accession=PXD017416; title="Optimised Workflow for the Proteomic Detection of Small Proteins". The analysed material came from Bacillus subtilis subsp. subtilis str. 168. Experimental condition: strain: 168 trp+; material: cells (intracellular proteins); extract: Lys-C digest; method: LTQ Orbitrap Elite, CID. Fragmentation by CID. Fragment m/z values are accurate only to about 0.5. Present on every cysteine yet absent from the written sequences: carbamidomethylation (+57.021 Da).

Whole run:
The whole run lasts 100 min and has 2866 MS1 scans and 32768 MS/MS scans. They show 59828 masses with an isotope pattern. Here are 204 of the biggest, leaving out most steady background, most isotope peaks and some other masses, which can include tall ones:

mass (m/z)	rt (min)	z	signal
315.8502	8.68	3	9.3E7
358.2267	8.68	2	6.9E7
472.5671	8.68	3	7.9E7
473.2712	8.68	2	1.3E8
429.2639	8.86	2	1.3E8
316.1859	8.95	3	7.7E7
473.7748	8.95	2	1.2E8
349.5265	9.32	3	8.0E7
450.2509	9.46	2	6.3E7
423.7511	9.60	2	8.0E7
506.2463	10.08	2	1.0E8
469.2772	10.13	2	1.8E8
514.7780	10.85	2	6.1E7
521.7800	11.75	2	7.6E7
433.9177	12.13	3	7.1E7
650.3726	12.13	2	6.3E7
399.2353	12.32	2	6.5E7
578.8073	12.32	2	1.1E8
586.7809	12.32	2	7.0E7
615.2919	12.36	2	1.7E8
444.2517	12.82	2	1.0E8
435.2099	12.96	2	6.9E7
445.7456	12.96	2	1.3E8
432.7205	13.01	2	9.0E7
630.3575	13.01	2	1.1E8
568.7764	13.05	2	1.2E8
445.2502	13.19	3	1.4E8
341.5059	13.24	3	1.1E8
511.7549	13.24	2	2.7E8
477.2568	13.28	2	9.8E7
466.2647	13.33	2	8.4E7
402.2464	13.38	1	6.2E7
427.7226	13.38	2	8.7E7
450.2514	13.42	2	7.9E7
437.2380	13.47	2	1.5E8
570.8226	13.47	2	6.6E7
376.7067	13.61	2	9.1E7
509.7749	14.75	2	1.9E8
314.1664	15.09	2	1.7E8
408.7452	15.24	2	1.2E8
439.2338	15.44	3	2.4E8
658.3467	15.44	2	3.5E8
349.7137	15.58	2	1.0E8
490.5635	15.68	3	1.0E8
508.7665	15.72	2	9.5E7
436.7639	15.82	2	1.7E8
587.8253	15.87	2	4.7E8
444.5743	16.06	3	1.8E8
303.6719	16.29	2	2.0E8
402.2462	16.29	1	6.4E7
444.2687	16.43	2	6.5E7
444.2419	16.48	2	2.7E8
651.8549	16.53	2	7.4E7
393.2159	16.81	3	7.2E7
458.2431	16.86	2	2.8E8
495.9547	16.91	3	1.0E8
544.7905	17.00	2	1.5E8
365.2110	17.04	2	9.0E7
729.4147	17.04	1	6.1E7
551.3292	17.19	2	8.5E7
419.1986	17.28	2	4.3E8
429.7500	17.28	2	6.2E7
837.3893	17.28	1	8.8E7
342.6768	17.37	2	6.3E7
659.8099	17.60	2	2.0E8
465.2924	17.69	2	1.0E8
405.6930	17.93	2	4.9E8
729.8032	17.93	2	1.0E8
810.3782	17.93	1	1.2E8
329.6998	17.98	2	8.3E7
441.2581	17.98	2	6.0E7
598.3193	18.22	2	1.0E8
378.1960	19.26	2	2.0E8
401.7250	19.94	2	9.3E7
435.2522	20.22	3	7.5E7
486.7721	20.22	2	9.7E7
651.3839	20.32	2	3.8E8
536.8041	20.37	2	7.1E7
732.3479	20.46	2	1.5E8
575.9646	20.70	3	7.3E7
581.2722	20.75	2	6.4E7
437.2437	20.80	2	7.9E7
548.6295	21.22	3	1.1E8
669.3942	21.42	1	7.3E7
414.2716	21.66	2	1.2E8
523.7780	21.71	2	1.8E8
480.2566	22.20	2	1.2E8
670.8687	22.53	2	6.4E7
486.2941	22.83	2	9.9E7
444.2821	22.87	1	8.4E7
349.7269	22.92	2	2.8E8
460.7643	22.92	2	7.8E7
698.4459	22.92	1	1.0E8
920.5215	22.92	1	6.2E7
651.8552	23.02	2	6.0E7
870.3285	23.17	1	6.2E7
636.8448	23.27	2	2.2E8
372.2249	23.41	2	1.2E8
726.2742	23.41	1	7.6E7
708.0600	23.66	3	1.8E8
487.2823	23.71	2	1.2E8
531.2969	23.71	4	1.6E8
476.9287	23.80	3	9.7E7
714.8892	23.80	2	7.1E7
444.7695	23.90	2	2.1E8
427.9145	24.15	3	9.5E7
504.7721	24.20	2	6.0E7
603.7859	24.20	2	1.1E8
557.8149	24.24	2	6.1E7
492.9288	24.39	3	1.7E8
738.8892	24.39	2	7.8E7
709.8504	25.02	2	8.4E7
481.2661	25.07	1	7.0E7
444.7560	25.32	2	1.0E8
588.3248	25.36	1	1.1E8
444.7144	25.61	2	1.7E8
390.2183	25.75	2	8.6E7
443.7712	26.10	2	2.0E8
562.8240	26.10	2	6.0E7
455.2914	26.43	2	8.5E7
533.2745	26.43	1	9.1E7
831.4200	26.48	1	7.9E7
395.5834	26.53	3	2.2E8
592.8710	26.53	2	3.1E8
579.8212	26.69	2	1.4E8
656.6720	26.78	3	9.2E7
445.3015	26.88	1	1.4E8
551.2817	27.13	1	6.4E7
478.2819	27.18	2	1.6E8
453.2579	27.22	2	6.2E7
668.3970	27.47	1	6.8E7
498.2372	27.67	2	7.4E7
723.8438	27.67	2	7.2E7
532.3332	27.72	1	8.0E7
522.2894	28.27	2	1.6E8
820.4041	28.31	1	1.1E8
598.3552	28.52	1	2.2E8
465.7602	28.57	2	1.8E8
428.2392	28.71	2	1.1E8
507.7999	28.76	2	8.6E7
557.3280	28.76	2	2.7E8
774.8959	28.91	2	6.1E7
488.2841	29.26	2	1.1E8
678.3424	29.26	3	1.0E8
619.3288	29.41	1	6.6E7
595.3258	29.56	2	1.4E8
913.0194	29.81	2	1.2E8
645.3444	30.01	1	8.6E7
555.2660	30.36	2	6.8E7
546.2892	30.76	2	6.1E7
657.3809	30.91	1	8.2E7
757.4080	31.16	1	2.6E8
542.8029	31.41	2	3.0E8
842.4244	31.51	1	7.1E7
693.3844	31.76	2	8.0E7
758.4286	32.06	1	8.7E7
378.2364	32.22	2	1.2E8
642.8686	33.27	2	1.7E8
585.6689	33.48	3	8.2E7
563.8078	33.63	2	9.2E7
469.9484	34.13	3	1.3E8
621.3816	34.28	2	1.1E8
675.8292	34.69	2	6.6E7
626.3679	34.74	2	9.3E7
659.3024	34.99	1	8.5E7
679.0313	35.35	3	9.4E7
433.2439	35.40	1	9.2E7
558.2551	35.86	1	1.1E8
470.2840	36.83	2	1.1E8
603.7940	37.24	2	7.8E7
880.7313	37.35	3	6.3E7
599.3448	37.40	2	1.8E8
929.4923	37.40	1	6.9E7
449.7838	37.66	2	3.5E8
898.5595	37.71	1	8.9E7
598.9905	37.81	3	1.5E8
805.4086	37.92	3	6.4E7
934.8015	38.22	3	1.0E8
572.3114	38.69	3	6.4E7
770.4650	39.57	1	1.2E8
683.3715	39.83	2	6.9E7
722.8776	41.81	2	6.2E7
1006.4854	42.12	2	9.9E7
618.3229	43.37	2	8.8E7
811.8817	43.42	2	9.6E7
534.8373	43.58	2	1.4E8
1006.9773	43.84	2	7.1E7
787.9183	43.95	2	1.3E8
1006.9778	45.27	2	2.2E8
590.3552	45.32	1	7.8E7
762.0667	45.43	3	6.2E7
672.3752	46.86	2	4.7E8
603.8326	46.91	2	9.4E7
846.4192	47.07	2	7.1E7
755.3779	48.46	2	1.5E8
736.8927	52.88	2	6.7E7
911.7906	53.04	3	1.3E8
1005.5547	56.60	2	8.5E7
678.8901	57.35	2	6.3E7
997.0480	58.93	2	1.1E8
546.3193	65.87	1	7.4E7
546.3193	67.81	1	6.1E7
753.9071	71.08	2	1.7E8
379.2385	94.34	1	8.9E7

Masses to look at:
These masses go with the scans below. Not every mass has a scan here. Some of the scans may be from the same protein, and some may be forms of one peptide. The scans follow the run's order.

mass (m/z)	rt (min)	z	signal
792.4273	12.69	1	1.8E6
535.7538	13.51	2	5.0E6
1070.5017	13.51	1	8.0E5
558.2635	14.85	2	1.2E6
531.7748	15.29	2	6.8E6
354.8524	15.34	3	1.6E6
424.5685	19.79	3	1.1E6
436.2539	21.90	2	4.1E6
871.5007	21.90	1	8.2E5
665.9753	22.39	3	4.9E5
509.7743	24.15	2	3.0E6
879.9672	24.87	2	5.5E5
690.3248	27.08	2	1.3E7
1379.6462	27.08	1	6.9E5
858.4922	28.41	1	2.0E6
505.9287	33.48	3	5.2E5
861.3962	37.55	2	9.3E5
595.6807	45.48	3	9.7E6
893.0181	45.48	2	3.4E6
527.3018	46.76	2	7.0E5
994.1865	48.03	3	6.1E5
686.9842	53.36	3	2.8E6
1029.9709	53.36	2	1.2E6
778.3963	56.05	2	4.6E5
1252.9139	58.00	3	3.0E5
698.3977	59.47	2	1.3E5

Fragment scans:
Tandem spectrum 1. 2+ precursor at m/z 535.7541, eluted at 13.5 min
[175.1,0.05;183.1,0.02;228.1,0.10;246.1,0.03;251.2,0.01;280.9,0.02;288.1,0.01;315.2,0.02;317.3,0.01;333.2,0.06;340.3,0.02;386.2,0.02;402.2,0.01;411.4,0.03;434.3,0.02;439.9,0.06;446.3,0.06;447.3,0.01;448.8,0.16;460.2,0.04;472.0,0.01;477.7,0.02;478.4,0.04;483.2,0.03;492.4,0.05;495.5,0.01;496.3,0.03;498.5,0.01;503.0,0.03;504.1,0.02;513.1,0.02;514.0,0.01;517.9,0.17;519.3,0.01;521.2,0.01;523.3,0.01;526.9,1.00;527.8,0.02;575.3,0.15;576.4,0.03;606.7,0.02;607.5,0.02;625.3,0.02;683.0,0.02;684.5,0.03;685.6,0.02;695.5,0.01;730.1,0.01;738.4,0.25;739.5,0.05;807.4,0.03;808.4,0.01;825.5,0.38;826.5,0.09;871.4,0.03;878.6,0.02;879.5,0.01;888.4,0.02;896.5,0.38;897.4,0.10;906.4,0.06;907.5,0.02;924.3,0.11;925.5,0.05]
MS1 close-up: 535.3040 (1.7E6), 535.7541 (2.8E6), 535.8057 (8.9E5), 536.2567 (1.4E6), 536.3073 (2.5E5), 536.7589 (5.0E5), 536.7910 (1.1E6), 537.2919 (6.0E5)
Interpreted peaks: 526.9 = precursor-H2O²⁺, 896.5 = y8, 825.5 = y7, 738.4 = y6, 448.8 = y8²⁺, 575.3 = y5, 924.3 = b9, 897.4 = y8 13C, 228.1 = b3-H2O, 826.5 = y7 13C, 446.3 = y4, 906.4 = b9-H2O, 333.2 = b4, 925.5 = b9 13C, 175.1 = b2, 739.5 = y6 13C, 492.4 = y9²⁺, 496.3 = b5, 576.4 = y5 13C, 315.2 = b4-H2O, 907.5 = b9-H2O 13C, 447.3 = y4 13C
Possible peptides:
* SSASYEEAVK: confident, 99%

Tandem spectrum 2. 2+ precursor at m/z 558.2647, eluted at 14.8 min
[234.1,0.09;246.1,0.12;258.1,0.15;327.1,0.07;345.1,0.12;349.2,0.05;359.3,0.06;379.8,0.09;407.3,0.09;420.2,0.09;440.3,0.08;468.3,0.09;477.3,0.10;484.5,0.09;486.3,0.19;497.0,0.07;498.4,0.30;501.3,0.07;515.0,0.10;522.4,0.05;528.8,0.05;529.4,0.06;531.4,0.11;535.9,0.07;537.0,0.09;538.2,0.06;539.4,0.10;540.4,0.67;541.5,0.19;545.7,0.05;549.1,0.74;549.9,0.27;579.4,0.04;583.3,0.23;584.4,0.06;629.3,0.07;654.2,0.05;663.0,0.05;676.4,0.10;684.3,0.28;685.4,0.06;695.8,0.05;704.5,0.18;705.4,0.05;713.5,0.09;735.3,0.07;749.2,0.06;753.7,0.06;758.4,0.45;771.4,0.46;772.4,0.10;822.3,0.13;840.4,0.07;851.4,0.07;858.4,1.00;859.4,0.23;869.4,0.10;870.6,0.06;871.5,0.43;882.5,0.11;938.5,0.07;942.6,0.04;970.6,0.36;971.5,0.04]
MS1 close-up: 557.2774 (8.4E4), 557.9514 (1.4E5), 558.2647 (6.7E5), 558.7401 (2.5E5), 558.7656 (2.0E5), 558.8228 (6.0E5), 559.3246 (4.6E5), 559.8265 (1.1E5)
Interpreted peaks: 858.4 = y8, 549.1 = precursor-H2O²⁺, 771.4 = y7, 684.3 = y6, 583.3 = y5, 859.4 = y8 13C, 486.3 = y9²⁺, 258.1 = b3, 345.1 = b4, 882.5 = b9, 515.0 = y10²⁺, 477.3 = y9-H2O²⁺, 772.4 = y7 13C, 234.1 = y2, 420.2 = y4, 327.1 = b4-H2O, 840.4 = y8-H2O, 685.4 = y6 13C, 584.4 = y5 13C, 349.2 = y3
Possible peptides:
* SGLSSTYADSK: confident, 99%

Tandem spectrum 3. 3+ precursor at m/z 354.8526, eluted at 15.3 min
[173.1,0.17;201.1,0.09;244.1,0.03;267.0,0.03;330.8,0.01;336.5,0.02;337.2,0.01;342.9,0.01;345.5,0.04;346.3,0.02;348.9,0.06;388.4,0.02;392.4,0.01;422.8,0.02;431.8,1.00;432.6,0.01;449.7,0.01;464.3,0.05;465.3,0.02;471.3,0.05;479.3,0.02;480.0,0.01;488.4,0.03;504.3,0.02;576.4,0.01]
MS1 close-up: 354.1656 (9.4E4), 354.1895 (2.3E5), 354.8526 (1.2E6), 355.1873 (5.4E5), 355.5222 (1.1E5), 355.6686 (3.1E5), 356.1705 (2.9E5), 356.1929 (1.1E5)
Interpreted peaks: 431.8 = y7²⁺, 173.1 = a2, 201.1 = b2, 488.4 = y8²⁺, 479.3 = y8-H2O²⁺
Possible peptides:
* SLSDRIEDK: confident, 99%

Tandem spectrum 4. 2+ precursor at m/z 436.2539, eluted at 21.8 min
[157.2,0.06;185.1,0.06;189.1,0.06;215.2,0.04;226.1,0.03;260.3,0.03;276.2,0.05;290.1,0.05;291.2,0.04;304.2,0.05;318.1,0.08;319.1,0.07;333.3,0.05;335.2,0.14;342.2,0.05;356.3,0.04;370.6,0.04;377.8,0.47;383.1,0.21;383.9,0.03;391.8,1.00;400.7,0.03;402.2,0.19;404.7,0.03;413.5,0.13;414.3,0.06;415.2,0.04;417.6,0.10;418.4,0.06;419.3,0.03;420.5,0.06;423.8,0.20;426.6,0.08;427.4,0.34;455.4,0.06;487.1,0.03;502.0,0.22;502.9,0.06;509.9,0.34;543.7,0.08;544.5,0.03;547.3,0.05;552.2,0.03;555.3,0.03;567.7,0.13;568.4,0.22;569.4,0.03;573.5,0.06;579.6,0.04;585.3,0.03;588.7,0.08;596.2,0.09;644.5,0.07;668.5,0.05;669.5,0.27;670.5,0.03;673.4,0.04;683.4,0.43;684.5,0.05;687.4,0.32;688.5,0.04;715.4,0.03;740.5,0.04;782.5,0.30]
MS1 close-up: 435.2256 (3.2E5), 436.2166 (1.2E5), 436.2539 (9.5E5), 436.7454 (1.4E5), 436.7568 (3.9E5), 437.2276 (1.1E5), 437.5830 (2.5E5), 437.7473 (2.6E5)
Interpreted peaks: 391.8 = b7²⁺ or y7-H2O²⁺, 683.4 = b6, 427.4 = precursor-H2O²⁺, 687.4 = y6, 782.5 = b7, 669.5 = y6-H2O, 568.4 = b5, 189.1 = y2, 455.4 = b4, 185.1 = b2, 157.2 = a2, 684.5 = b6 13C, 304.2 = y3, 688.5 = y6 13C, 569.4 = b5 13C
Possible peptides:
* ALNRLDVA: confident, 99%

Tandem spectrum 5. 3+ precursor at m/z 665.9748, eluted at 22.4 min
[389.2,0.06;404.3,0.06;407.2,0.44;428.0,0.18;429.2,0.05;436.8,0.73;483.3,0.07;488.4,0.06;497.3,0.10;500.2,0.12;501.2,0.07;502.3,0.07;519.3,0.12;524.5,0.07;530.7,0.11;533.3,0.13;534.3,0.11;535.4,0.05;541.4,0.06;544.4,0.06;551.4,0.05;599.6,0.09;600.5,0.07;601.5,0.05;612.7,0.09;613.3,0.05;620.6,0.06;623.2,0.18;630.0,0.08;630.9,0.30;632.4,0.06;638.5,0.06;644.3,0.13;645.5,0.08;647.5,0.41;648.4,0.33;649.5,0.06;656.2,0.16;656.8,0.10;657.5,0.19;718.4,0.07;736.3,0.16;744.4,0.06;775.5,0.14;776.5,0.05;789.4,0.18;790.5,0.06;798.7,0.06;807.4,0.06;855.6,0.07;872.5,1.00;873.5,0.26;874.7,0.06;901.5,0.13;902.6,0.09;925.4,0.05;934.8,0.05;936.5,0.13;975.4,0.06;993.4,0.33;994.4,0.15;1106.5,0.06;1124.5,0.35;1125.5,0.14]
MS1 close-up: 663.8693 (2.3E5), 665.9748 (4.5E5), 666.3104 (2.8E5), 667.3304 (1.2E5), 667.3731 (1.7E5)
Interpreted peaks: 872.5 = y7, 436.8 = y7²⁺, 1124.5 = b10, 993.4 = b9, 630.9 = y11²⁺, 873.5 = y7 13C, 789.4 = b7-H2O or y14-H2O²⁺, 623.2 = y16³⁺, 736.3 = b6, 994.4 = b9 13C, 1125.5 = b10 13C, 775.5 = y6, 936.5 = b8, 533.3 = y4, 644.3 = y5-H2O, 530.7 = y9²⁺, 497.3 = b9²⁺, 718.4 = b6-H2O, 404.3 = y3, 1106.5 = b10-H2O, 807.4 = b7, 975.4 = b9-H2O, 776.5 = y6 13C
Possible peptides:
* ERDYGDAEGMPLEERTK: confident, 99%

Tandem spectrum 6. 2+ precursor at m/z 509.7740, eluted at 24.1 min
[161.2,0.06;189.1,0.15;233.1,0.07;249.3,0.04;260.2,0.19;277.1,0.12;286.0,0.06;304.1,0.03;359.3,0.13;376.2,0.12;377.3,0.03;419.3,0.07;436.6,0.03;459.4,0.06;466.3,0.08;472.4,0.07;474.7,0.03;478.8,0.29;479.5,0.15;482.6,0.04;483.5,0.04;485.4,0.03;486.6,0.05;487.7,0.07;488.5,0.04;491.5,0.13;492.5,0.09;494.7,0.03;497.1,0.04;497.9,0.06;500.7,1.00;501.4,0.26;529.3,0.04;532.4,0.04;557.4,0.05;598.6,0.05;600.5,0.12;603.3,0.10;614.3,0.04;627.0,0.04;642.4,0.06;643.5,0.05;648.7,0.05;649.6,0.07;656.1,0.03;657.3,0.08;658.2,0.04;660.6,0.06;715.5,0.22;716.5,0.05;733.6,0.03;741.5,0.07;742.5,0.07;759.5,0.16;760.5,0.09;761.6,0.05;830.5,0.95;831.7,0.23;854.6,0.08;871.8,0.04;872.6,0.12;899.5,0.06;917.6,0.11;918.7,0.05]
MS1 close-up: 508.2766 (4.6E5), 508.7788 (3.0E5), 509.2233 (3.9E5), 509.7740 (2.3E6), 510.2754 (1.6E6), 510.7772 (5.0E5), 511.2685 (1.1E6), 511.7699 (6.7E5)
Interpreted peaks: 500.7 = precursor-H2O²⁺, 830.5 = y7, 831.7 = y7 13C, 715.5 = y6, 260.2 = y2, 759.5 = b7, 189.1 = b2, 359.3 = y3, 872.6 = b8, 600.5 = y5, 917.6 = y8, 760.5 = b7 13C, 854.6 = b8-H2O, 419.3 = b4, 472.4 = y4, 741.5 = b7-H2O, 642.4 = b6-H2O, 899.5 = y8-H2O, 161.2 = a2, 716.5 = y6 13C, 918.7 = y8 13C, 529.3 = b5-H2O, 304.1 = b3
Possible peptides:
* TSDDQLVLK: confident, 99%

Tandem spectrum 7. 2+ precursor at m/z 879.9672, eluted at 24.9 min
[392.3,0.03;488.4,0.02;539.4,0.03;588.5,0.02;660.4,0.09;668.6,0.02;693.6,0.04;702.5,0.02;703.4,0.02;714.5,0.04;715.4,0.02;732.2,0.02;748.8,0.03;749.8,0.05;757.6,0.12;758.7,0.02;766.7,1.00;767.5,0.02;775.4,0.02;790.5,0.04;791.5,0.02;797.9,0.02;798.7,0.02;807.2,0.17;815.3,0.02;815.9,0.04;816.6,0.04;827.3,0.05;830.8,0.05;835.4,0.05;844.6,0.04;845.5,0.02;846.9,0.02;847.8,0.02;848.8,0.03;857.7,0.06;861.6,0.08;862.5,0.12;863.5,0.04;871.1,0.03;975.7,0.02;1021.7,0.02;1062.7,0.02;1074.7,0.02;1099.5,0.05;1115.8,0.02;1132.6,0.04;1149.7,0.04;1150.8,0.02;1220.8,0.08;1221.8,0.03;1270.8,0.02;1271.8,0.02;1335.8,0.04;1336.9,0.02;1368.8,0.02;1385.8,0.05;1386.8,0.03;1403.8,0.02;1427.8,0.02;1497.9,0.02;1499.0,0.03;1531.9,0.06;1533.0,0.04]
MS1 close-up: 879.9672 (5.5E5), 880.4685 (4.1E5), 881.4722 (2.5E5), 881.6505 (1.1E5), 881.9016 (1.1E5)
Interpreted peaks: 766.7 = y14²⁺, 807.2 = b15²⁺, 862.5 = y7, 757.6 = y14-H2O²⁺ or y6-H2O, 660.4 = y5, 1220.8 = y11, 1531.9 = y14, 1099.5 = b11, 1335.8 = y12, 1533.0 = y14 13C, 1149.7 = y10, 844.6 = y7-H2O, 1132.6 = y10-NH3, 863.5 = y7 13C, 871.1 = precursor-H2O²⁺, 539.4 = b5, 1221.8 = y11 13C, 1062.7 = y9, 1497.9 = b14, 775.4 = y6, 975.7 = y8, 668.6 = y12²⁺, 1150.8 = y10 13C, 1336.9 = y12 13C, 1368.8 = b13
Possible peptides:
* VKPVDASSLSDRIEDK: confident, 99%

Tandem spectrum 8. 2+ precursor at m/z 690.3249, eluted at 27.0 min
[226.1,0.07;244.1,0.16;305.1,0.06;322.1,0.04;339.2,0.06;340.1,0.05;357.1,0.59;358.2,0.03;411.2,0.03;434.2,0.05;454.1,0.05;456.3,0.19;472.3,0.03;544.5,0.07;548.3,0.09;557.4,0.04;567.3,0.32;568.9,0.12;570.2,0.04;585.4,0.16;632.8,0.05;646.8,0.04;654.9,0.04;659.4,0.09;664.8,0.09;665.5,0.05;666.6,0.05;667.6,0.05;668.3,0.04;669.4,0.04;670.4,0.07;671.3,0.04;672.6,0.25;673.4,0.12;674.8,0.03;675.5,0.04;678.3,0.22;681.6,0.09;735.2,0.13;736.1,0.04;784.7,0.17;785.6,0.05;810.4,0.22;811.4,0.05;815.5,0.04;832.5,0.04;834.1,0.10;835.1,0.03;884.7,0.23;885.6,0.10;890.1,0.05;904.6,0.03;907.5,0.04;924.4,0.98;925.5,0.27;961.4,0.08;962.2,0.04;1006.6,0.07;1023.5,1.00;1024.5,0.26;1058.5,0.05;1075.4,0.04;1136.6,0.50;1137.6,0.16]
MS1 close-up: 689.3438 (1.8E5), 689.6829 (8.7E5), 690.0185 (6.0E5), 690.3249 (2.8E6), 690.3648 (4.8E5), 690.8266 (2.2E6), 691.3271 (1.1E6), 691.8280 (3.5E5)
Interpreted peaks: 1023.5 = y9, 924.4 = y8, 357.1 = b3, 1136.6 = y10, 925.5 = y8 13C, 1024.5 = y9 13C, 678.3 = y6-NH3, 810.4 = y7, 456.3 = b4, 1137.6 = y10 13C, 244.1 = b2, 568.9 = y10²⁺, 681.6 = precursor-H2O²⁺, 548.3 = y5, 226.1 = b2-H2O, 339.2 = b3-H2O, 305.1 = y3, 434.2 = y4, 811.4 = y7 13C, 1058.5 = b9-NH3, 832.5 = b7, 1075.4 = b9, 358.2 = b3 13C
Possible peptides:
* NEIVNDFNESAK: confident, 99%

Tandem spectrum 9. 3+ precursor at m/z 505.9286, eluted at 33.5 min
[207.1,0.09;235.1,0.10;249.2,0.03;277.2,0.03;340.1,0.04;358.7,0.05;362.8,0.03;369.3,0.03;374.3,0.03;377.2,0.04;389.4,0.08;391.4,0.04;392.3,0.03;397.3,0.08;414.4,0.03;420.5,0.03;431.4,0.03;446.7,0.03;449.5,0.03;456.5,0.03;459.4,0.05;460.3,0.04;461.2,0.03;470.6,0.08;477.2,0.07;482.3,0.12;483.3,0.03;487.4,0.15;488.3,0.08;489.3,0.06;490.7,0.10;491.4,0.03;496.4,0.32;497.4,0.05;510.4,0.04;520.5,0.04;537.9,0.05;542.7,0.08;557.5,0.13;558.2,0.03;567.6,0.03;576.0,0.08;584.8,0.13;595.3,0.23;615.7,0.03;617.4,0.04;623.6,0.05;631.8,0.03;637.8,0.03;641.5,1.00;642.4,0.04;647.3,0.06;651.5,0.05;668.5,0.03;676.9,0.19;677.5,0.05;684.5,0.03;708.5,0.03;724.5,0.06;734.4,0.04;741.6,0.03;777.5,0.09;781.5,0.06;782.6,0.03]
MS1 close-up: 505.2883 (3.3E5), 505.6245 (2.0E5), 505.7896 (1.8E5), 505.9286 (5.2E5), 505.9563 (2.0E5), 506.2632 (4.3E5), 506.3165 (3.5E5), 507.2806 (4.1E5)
Interpreted peaks: 641.5 = y10²⁺, 584.8 = y9²⁺, 235.1 = b2, 207.1 = a2, 777.5 = y6, 389.4 = y6²⁺, 477.2 = b4
Possible peptides:
* YALQ(deam)VYPEEFKK: confident, 98%

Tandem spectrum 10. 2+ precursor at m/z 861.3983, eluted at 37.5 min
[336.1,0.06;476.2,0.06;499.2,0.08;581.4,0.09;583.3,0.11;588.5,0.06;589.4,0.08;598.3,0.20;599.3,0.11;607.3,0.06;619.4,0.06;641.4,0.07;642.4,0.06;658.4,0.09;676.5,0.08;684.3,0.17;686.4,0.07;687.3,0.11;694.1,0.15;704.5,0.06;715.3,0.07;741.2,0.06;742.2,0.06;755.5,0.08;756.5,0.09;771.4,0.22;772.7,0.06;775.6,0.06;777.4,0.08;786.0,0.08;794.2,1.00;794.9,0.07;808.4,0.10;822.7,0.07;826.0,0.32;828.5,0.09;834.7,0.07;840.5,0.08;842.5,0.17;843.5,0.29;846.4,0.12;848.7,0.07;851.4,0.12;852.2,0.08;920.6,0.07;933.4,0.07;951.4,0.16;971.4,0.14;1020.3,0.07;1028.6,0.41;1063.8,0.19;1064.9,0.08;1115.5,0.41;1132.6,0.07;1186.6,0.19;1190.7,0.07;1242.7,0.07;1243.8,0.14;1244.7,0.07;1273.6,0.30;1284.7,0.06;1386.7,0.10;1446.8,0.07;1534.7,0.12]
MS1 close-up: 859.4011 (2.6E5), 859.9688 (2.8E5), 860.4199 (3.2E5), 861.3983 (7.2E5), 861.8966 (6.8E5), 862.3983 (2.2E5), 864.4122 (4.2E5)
Against scan 2, this peptide measures about 606.27 Da heavier. Recurring here: that scan's y5, y6 and y7. Shifted by that mass: scan 2's b4 to 951.4 (b10 here).
Interpreted peaks: 1115.5 = y11, 1028.6 = y10, 1273.6 = y13, 771.4 = y7, 1186.6 = y12, 684.3 = y6, 951.4 = b10, 694.1 = y14²⁺, 971.4 = y9, 846.4 = b9-H2O, 583.3 = y5, 1386.7 = y14, 840.5 = y8-H2O, 589.4 = b6-H2O, 794.9 = y16-H2O²⁺, 933.4 = b10-H2O, 775.6 = y15²⁺, 336.1 = b3, 607.3 = b6, 1284.7 = b13-H2O
Possible peptides:
* DGYLSASGLSSTYADSK: confident, 99%

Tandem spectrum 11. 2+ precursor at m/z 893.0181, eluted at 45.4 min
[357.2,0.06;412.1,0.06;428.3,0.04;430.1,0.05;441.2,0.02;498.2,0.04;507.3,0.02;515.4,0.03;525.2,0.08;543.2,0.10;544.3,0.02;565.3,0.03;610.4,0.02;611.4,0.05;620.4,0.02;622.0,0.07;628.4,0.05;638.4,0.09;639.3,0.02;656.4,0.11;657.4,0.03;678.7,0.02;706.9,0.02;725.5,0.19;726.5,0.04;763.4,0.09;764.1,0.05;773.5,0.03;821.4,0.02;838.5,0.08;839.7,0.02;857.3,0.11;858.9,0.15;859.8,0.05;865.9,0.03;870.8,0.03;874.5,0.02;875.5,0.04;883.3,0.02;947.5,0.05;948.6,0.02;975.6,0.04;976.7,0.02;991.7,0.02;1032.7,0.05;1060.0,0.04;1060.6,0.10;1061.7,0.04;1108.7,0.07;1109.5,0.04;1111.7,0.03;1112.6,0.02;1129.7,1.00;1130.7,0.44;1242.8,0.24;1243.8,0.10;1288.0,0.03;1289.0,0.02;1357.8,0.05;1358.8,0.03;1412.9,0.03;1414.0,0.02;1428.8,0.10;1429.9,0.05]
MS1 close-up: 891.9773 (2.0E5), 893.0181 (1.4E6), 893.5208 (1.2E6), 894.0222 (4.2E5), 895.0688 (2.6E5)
Interpreted peaks: 1129.7 = y11, 1130.7 = y11 13C, 1242.8 = y12, 725.5 = y7, 656.4 = b7, 1428.8 = b15, 1060.6 = b11, 1243.8 = y12 13C, 543.2 = b6, 763.4 = y15²⁺ or b16²⁺, 638.4 = b7-H2O, 525.2 = b6-H2O, 838.5 = y8, 622.0 = y12²⁺, 357.2 = y3, 947.5 = b10, 611.4 = y6-NH3, 1357.8 = b14, 1429.9 = b15 13C, 726.5 = y7 13C, 428.3 = y4, 1061.7 = b11 13C, 975.6 = y9, 565.3 = y11²⁺, 1358.8 = b14 13C, 515.4 = a6, 657.4 = b7 13C, 1412.9 = y14, 1111.7 = y11-H2O, 544.3 = b6 13C, 839.7 = y8 13C, 610.4 = y6-H2O, 639.3 = b7-H2O 13C, 948.6 = b10 13C, 976.7 = y9 13C, 1414.0 = y14 13C
Possible peptides:
* SGDLGILPGHIPTVAPLK: confident, 99%

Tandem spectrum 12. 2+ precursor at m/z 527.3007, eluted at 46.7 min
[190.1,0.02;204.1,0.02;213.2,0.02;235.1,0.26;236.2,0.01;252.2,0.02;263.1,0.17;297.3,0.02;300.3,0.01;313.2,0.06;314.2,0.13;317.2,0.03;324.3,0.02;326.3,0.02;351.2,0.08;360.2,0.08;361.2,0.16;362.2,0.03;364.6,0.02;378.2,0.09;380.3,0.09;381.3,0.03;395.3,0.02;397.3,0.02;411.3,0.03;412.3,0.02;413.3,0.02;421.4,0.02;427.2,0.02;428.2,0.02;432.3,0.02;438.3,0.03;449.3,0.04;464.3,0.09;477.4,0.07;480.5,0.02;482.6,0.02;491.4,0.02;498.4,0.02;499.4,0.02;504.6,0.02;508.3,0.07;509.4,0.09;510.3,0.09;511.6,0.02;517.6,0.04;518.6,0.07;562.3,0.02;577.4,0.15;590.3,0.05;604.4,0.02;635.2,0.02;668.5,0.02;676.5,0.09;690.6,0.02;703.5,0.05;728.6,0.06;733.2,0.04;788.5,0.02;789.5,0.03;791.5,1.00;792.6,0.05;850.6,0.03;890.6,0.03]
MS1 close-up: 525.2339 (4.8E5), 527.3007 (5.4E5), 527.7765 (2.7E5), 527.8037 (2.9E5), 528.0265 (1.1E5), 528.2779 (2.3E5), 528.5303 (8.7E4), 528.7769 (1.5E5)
Interpreted peaks: 791.5 = y7, 235.1 = a2, 263.1 = b2, 361.2 = b3-NH3, 577.4 = y5, 464.3 = y4, 676.5 = y6, 378.2 = b3, 360.2 = b3-H2O, 351.2 = y3, 477.4 = b4, 792.6 = y7 13C, 703.5 = b6, 590.3 = b5, 449.3 = a4, 850.6 = b7, 362.2 = b3-NH3 13C, 890.6 = y8, 204.1 = y2
Possible peptides:
* YVDVLLFGK: confident, 99%

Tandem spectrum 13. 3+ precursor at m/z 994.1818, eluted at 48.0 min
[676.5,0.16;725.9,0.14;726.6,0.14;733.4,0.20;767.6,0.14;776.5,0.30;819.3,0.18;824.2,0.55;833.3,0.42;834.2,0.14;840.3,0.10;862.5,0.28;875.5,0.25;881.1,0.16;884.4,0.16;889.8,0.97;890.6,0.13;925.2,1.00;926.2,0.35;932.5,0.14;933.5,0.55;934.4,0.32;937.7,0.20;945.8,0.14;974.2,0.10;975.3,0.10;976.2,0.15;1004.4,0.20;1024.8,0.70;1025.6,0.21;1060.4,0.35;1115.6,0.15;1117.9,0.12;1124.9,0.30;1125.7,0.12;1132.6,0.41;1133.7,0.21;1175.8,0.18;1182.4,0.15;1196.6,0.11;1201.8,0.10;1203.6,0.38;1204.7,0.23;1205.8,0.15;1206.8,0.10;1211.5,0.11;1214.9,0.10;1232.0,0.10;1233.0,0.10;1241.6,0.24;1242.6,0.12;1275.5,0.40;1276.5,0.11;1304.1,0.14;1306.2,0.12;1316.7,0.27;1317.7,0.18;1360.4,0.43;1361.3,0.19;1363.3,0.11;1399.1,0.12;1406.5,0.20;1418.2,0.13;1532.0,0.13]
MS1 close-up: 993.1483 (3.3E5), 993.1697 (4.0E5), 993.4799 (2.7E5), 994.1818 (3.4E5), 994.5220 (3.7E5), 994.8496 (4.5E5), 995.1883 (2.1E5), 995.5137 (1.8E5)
Interpreted peaks: 925.2 = b18²⁺, 889.8 = b17²⁺ or y25³⁺, 1024.8 = b20²⁺, 824.2 = b16-H2O²⁺, 933.5 = y9, 1360.4 = b27²⁺, 833.3 = b16²⁺, 1132.6 = y11, 1275.5 = b25²⁺, 1203.6 = y12, 1060.4 = b21²⁺, 934.4 = y9 13C, 1124.9 = b22²⁺, 776.5 = b15²⁺, 862.5 = y8, 1316.7 = y13, 1204.7 = y12 13C, 1133.7 = y11 13C, 733.4 = y7, 1004.4 = y10, 1317.7 = y13 13C, 676.5 = b13²⁺, 1115.6 = b22-H2O²⁺ or y11-NH3, 1182.4 = y22²⁺, 725.9 = b14²⁺, 767.6 = b15-H2O²⁺, 1117.9 = y21²⁺, 1196.6 = b12-H2O, 1232.0 = y23²⁺, 1201.8 = b24-H2O²⁺
Possible peptides:
* AVSGGFVEVRPDHVTILAQAAETAEGIDK: confident, 99%

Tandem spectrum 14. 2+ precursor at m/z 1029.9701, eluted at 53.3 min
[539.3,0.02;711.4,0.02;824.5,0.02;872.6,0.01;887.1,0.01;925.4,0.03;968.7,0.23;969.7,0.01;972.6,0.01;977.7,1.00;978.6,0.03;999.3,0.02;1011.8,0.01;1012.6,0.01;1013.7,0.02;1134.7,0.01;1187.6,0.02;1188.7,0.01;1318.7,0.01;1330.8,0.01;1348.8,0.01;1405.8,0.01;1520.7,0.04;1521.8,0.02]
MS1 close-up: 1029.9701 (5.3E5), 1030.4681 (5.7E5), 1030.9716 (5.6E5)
Interpreted peaks: 1520.7 = y13, 925.4 = y8, 1521.8 = y13 13C, 711.4 = y6, 1187.6 = y10, 1188.7 = y10 13C
Possible peptides:
* DPLNVDSMDFTLYQGDTK: probable, 90%

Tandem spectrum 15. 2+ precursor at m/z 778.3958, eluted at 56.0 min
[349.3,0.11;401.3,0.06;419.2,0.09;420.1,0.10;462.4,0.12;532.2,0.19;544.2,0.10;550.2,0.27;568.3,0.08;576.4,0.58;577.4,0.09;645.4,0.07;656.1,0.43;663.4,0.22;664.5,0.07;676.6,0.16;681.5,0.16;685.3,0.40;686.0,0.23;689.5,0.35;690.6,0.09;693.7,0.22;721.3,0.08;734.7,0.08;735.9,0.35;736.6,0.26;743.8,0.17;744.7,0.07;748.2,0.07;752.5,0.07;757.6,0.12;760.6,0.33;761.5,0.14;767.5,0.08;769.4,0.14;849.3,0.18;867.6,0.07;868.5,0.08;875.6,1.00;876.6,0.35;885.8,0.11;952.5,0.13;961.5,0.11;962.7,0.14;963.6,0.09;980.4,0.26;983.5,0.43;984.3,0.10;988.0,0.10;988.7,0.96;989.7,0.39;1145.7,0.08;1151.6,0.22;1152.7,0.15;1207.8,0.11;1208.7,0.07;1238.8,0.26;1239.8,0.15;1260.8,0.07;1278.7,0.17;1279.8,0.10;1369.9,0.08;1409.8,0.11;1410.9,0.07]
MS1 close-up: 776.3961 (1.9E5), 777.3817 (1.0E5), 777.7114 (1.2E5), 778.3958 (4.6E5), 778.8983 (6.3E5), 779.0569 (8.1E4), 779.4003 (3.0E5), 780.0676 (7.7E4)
Interpreted peaks: 875.6 = y8, 988.7 = y9, 576.4 = y5, 685.3 = y12²⁺, 989.7 = y9 13C, 689.5 = y6, 876.6 = y8 13C, 760.6 = y7, 1238.8 = y11, 980.4 = b9, 663.4 = b6-H2O, 1151.6 = y10, 1278.7 = b12, 681.5 = b6, 1239.8 = y11 13C, 1152.7 = y10 13C, 769.4 = precursor-H2O²⁺, 761.5 = y7 13C, 462.4 = y4, 1207.8 = b11, 349.3 = y3, 1409.8 = b13, 1279.8 = b12 13C, 577.4 = y5 13C, 690.6 = y6 13C, 568.3 = b5, 1260.8 = b12-H2O, 664.5 = b6-H2O 13C, 867.6 = b8, 1208.7 = b11 13C, 1410.9 = b13 13C
Possible peptides:
* SVMSYIDAINLAMK: confident, 99%

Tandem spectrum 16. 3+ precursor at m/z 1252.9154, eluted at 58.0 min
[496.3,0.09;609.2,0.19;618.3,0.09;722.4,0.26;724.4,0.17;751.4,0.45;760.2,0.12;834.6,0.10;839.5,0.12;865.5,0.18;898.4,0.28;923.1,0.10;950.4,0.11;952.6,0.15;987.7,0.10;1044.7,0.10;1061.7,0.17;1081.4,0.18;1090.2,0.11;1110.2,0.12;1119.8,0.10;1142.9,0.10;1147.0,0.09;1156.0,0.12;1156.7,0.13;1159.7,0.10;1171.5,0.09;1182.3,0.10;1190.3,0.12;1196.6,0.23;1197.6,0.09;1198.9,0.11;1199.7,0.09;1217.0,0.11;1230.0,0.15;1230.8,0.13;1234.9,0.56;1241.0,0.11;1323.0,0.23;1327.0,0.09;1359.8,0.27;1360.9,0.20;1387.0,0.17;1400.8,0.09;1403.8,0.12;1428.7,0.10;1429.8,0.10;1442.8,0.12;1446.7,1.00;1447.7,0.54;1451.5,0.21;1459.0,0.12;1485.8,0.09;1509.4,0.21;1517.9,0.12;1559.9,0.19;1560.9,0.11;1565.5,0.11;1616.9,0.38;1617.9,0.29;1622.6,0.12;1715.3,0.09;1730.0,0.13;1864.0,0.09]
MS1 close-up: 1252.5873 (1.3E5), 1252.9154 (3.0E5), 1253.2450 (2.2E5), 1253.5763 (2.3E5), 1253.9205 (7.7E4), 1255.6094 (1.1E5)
Interpreted peaks: 1446.7 = y12, 1447.7 = y12 13C, 1616.9 = y14, 1617.9 = y14 13C, 1359.8 = y11, 722.4 = b7-H2O, 1196.6 = y10, 1509.4 = y26²⁺, 1360.9 = y11 13C, 1559.9 = y13, 609.2 = y5 or b6-H2O, 1081.4 = y9, 865.5 = y15²⁺, 724.4 = y6, 952.6 = y8, 1730.0 = y15, 839.5 = y7, 1622.6 = y28²⁺, 1560.9 = y13 13C, 1428.7 = y12-H2O, 1429.8 = y12-H2O 13C, 496.3 = b5-H2O, 1715.3 = y30²⁺, 1197.6 = y10 13C
Possible peptides:
* EPTADLLDEKPQQ(deam)SDETELGISYDEIDDYLEGK: unlikely, 35%
* EPTADLLDEKPQ(deam)QSDETELGISYDEIDDYLEGK: unlikely, 35%
* EPTADLLDEKPQQSDETELGISYDEIDDYLEGK as its M+1 isotope: unlikely, 5%
* none of these: unlikely, 25%

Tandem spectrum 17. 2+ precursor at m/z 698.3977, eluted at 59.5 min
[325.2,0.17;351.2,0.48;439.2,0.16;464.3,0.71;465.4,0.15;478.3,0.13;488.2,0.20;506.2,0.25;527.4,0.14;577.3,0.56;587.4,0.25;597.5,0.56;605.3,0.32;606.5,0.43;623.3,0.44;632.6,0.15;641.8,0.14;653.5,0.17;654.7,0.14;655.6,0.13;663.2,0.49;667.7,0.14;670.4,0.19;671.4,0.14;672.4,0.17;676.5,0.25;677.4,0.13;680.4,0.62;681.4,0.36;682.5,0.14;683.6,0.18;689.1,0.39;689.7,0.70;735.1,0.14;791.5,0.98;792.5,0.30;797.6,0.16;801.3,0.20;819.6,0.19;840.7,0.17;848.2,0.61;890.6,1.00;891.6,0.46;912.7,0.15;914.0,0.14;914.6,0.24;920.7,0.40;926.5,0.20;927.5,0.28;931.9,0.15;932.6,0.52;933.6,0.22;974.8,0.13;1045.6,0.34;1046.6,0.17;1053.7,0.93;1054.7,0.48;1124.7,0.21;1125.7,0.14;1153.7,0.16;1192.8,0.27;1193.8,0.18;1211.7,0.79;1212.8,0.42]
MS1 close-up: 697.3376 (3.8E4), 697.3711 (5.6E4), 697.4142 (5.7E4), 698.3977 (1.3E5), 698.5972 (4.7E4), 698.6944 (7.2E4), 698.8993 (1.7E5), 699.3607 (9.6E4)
Compared with scan 12, this peptide measures about 342.19 Da heavier. The peaks in common include that scan's y3, y4, y5, y6, y7 and y8. Shifted by that mass: scan 12's b2 to 605.3 (b6 here), b4 to 819.6 (b8 here), b5 to 932.6 (b9 here), b6 to 1045.6 (b10 here), b7 to 1192.8 (b11 here).
Interpreted peaks: 890.6 = y8, 791.5 = y7, 1053.7 = y9, 1211.7 = y11, 464.3 = y4, 689.7 = precursor-H2O²⁺, 577.3 = y5, 932.6 = b9, 663.2 = y12²⁺, 351.2 = y3, 1054.7 = y9 13C, 891.6 = y8 13C, 606.5 = y11²⁺, 1212.8 = y11 13C, 1045.6 = b10, 605.3 = b6, 792.5 = y7 13C, 1192.8 = b11, 676.5 = y6, 587.4 = b6-H2O, 506.2 = b5, 933.6 = b9 13C, 1124.7 = y10, 488.2 = b5-H2O, 819.6 = b8, 1193.8 = b11 13C, 325.2 = b4-H2O, 1046.6 = b10 13C, 465.4 = y4 13C, 1125.7 = y10 13C, 527.4 = y9²⁺, 677.4 = y6 13C, 478.3 = a5
Possible peptides:
* ALSAYVDVLLFGK: confident, 99%

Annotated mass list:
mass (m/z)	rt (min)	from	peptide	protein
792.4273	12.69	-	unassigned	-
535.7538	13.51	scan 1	SSASYEEAVK	ycdA
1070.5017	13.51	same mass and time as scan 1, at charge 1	SSASYEEAVK	ycdA
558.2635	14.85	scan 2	SGLSSTYADSK	ycdA
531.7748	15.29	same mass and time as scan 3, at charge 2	SLSDRIEDK	ycdA
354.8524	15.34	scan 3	SLSDRIEDK	ycdA
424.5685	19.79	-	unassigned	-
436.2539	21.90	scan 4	ALNRLDVA	atpC
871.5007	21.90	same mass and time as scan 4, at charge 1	ALNRLDVA	atpC
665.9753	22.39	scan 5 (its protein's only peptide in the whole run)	ERDYGDAEGMPLEERTK	phoE (rests on one peptide)
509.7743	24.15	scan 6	TSDDQLVLK	ycdA
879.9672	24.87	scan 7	VKPVDASSLSDRIEDK	ycdA
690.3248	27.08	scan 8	NEIVNDFNESAK	ycdA
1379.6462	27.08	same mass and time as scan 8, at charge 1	NEIVNDFNESAK	ycdA
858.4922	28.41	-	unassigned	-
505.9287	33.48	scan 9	YALQ(deam)VYPEEFKK	ycdA
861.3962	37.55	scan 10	DGYLSASGLSSTYADSK	ycdA
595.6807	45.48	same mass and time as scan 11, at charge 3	SGDLGILPGHIPTVAPLK	atpC
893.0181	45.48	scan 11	SGDLGILPGHIPTVAPLK	atpC
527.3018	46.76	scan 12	YVDVLLFGK	ycdA
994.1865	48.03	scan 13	AVSGGFVEVRPDHVTILAQAAETAEGIDK	atpC
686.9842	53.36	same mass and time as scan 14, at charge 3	DPLNVDSMDFTLYQGDTK	ycdA
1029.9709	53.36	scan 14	DPLNVDSMDFTLYQGDTK	ycdA
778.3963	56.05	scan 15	SVMSYIDAINLAMK	bfmBAB
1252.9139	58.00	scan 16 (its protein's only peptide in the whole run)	EPTADLLDEKPQQ(deam)SDETELGISYDEIDDYLEGK (only a guess)	nadE, if the peptide is right (rests on one peptide)
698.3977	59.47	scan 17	ALSAYVDVLLFGK	ycdA

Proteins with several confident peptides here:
- Scans 1, 2, 3, 6, 7, 8, 9, 10, 12, 14 and 17: 11 peptides of Uncharacterized lipoprotein YcdA (ycdA, O34538). These scans cover residues 62-70, 81-98, 177-189, 203-231, 268-283 and 292-313 of its 354 residues.
- Scans 4, 11 and 13: 3 peptides of ATP synthase epsilon chain (atpC, P37812). These scans cover residues 29-46, 62-90 and 123-130 of its 132 residues.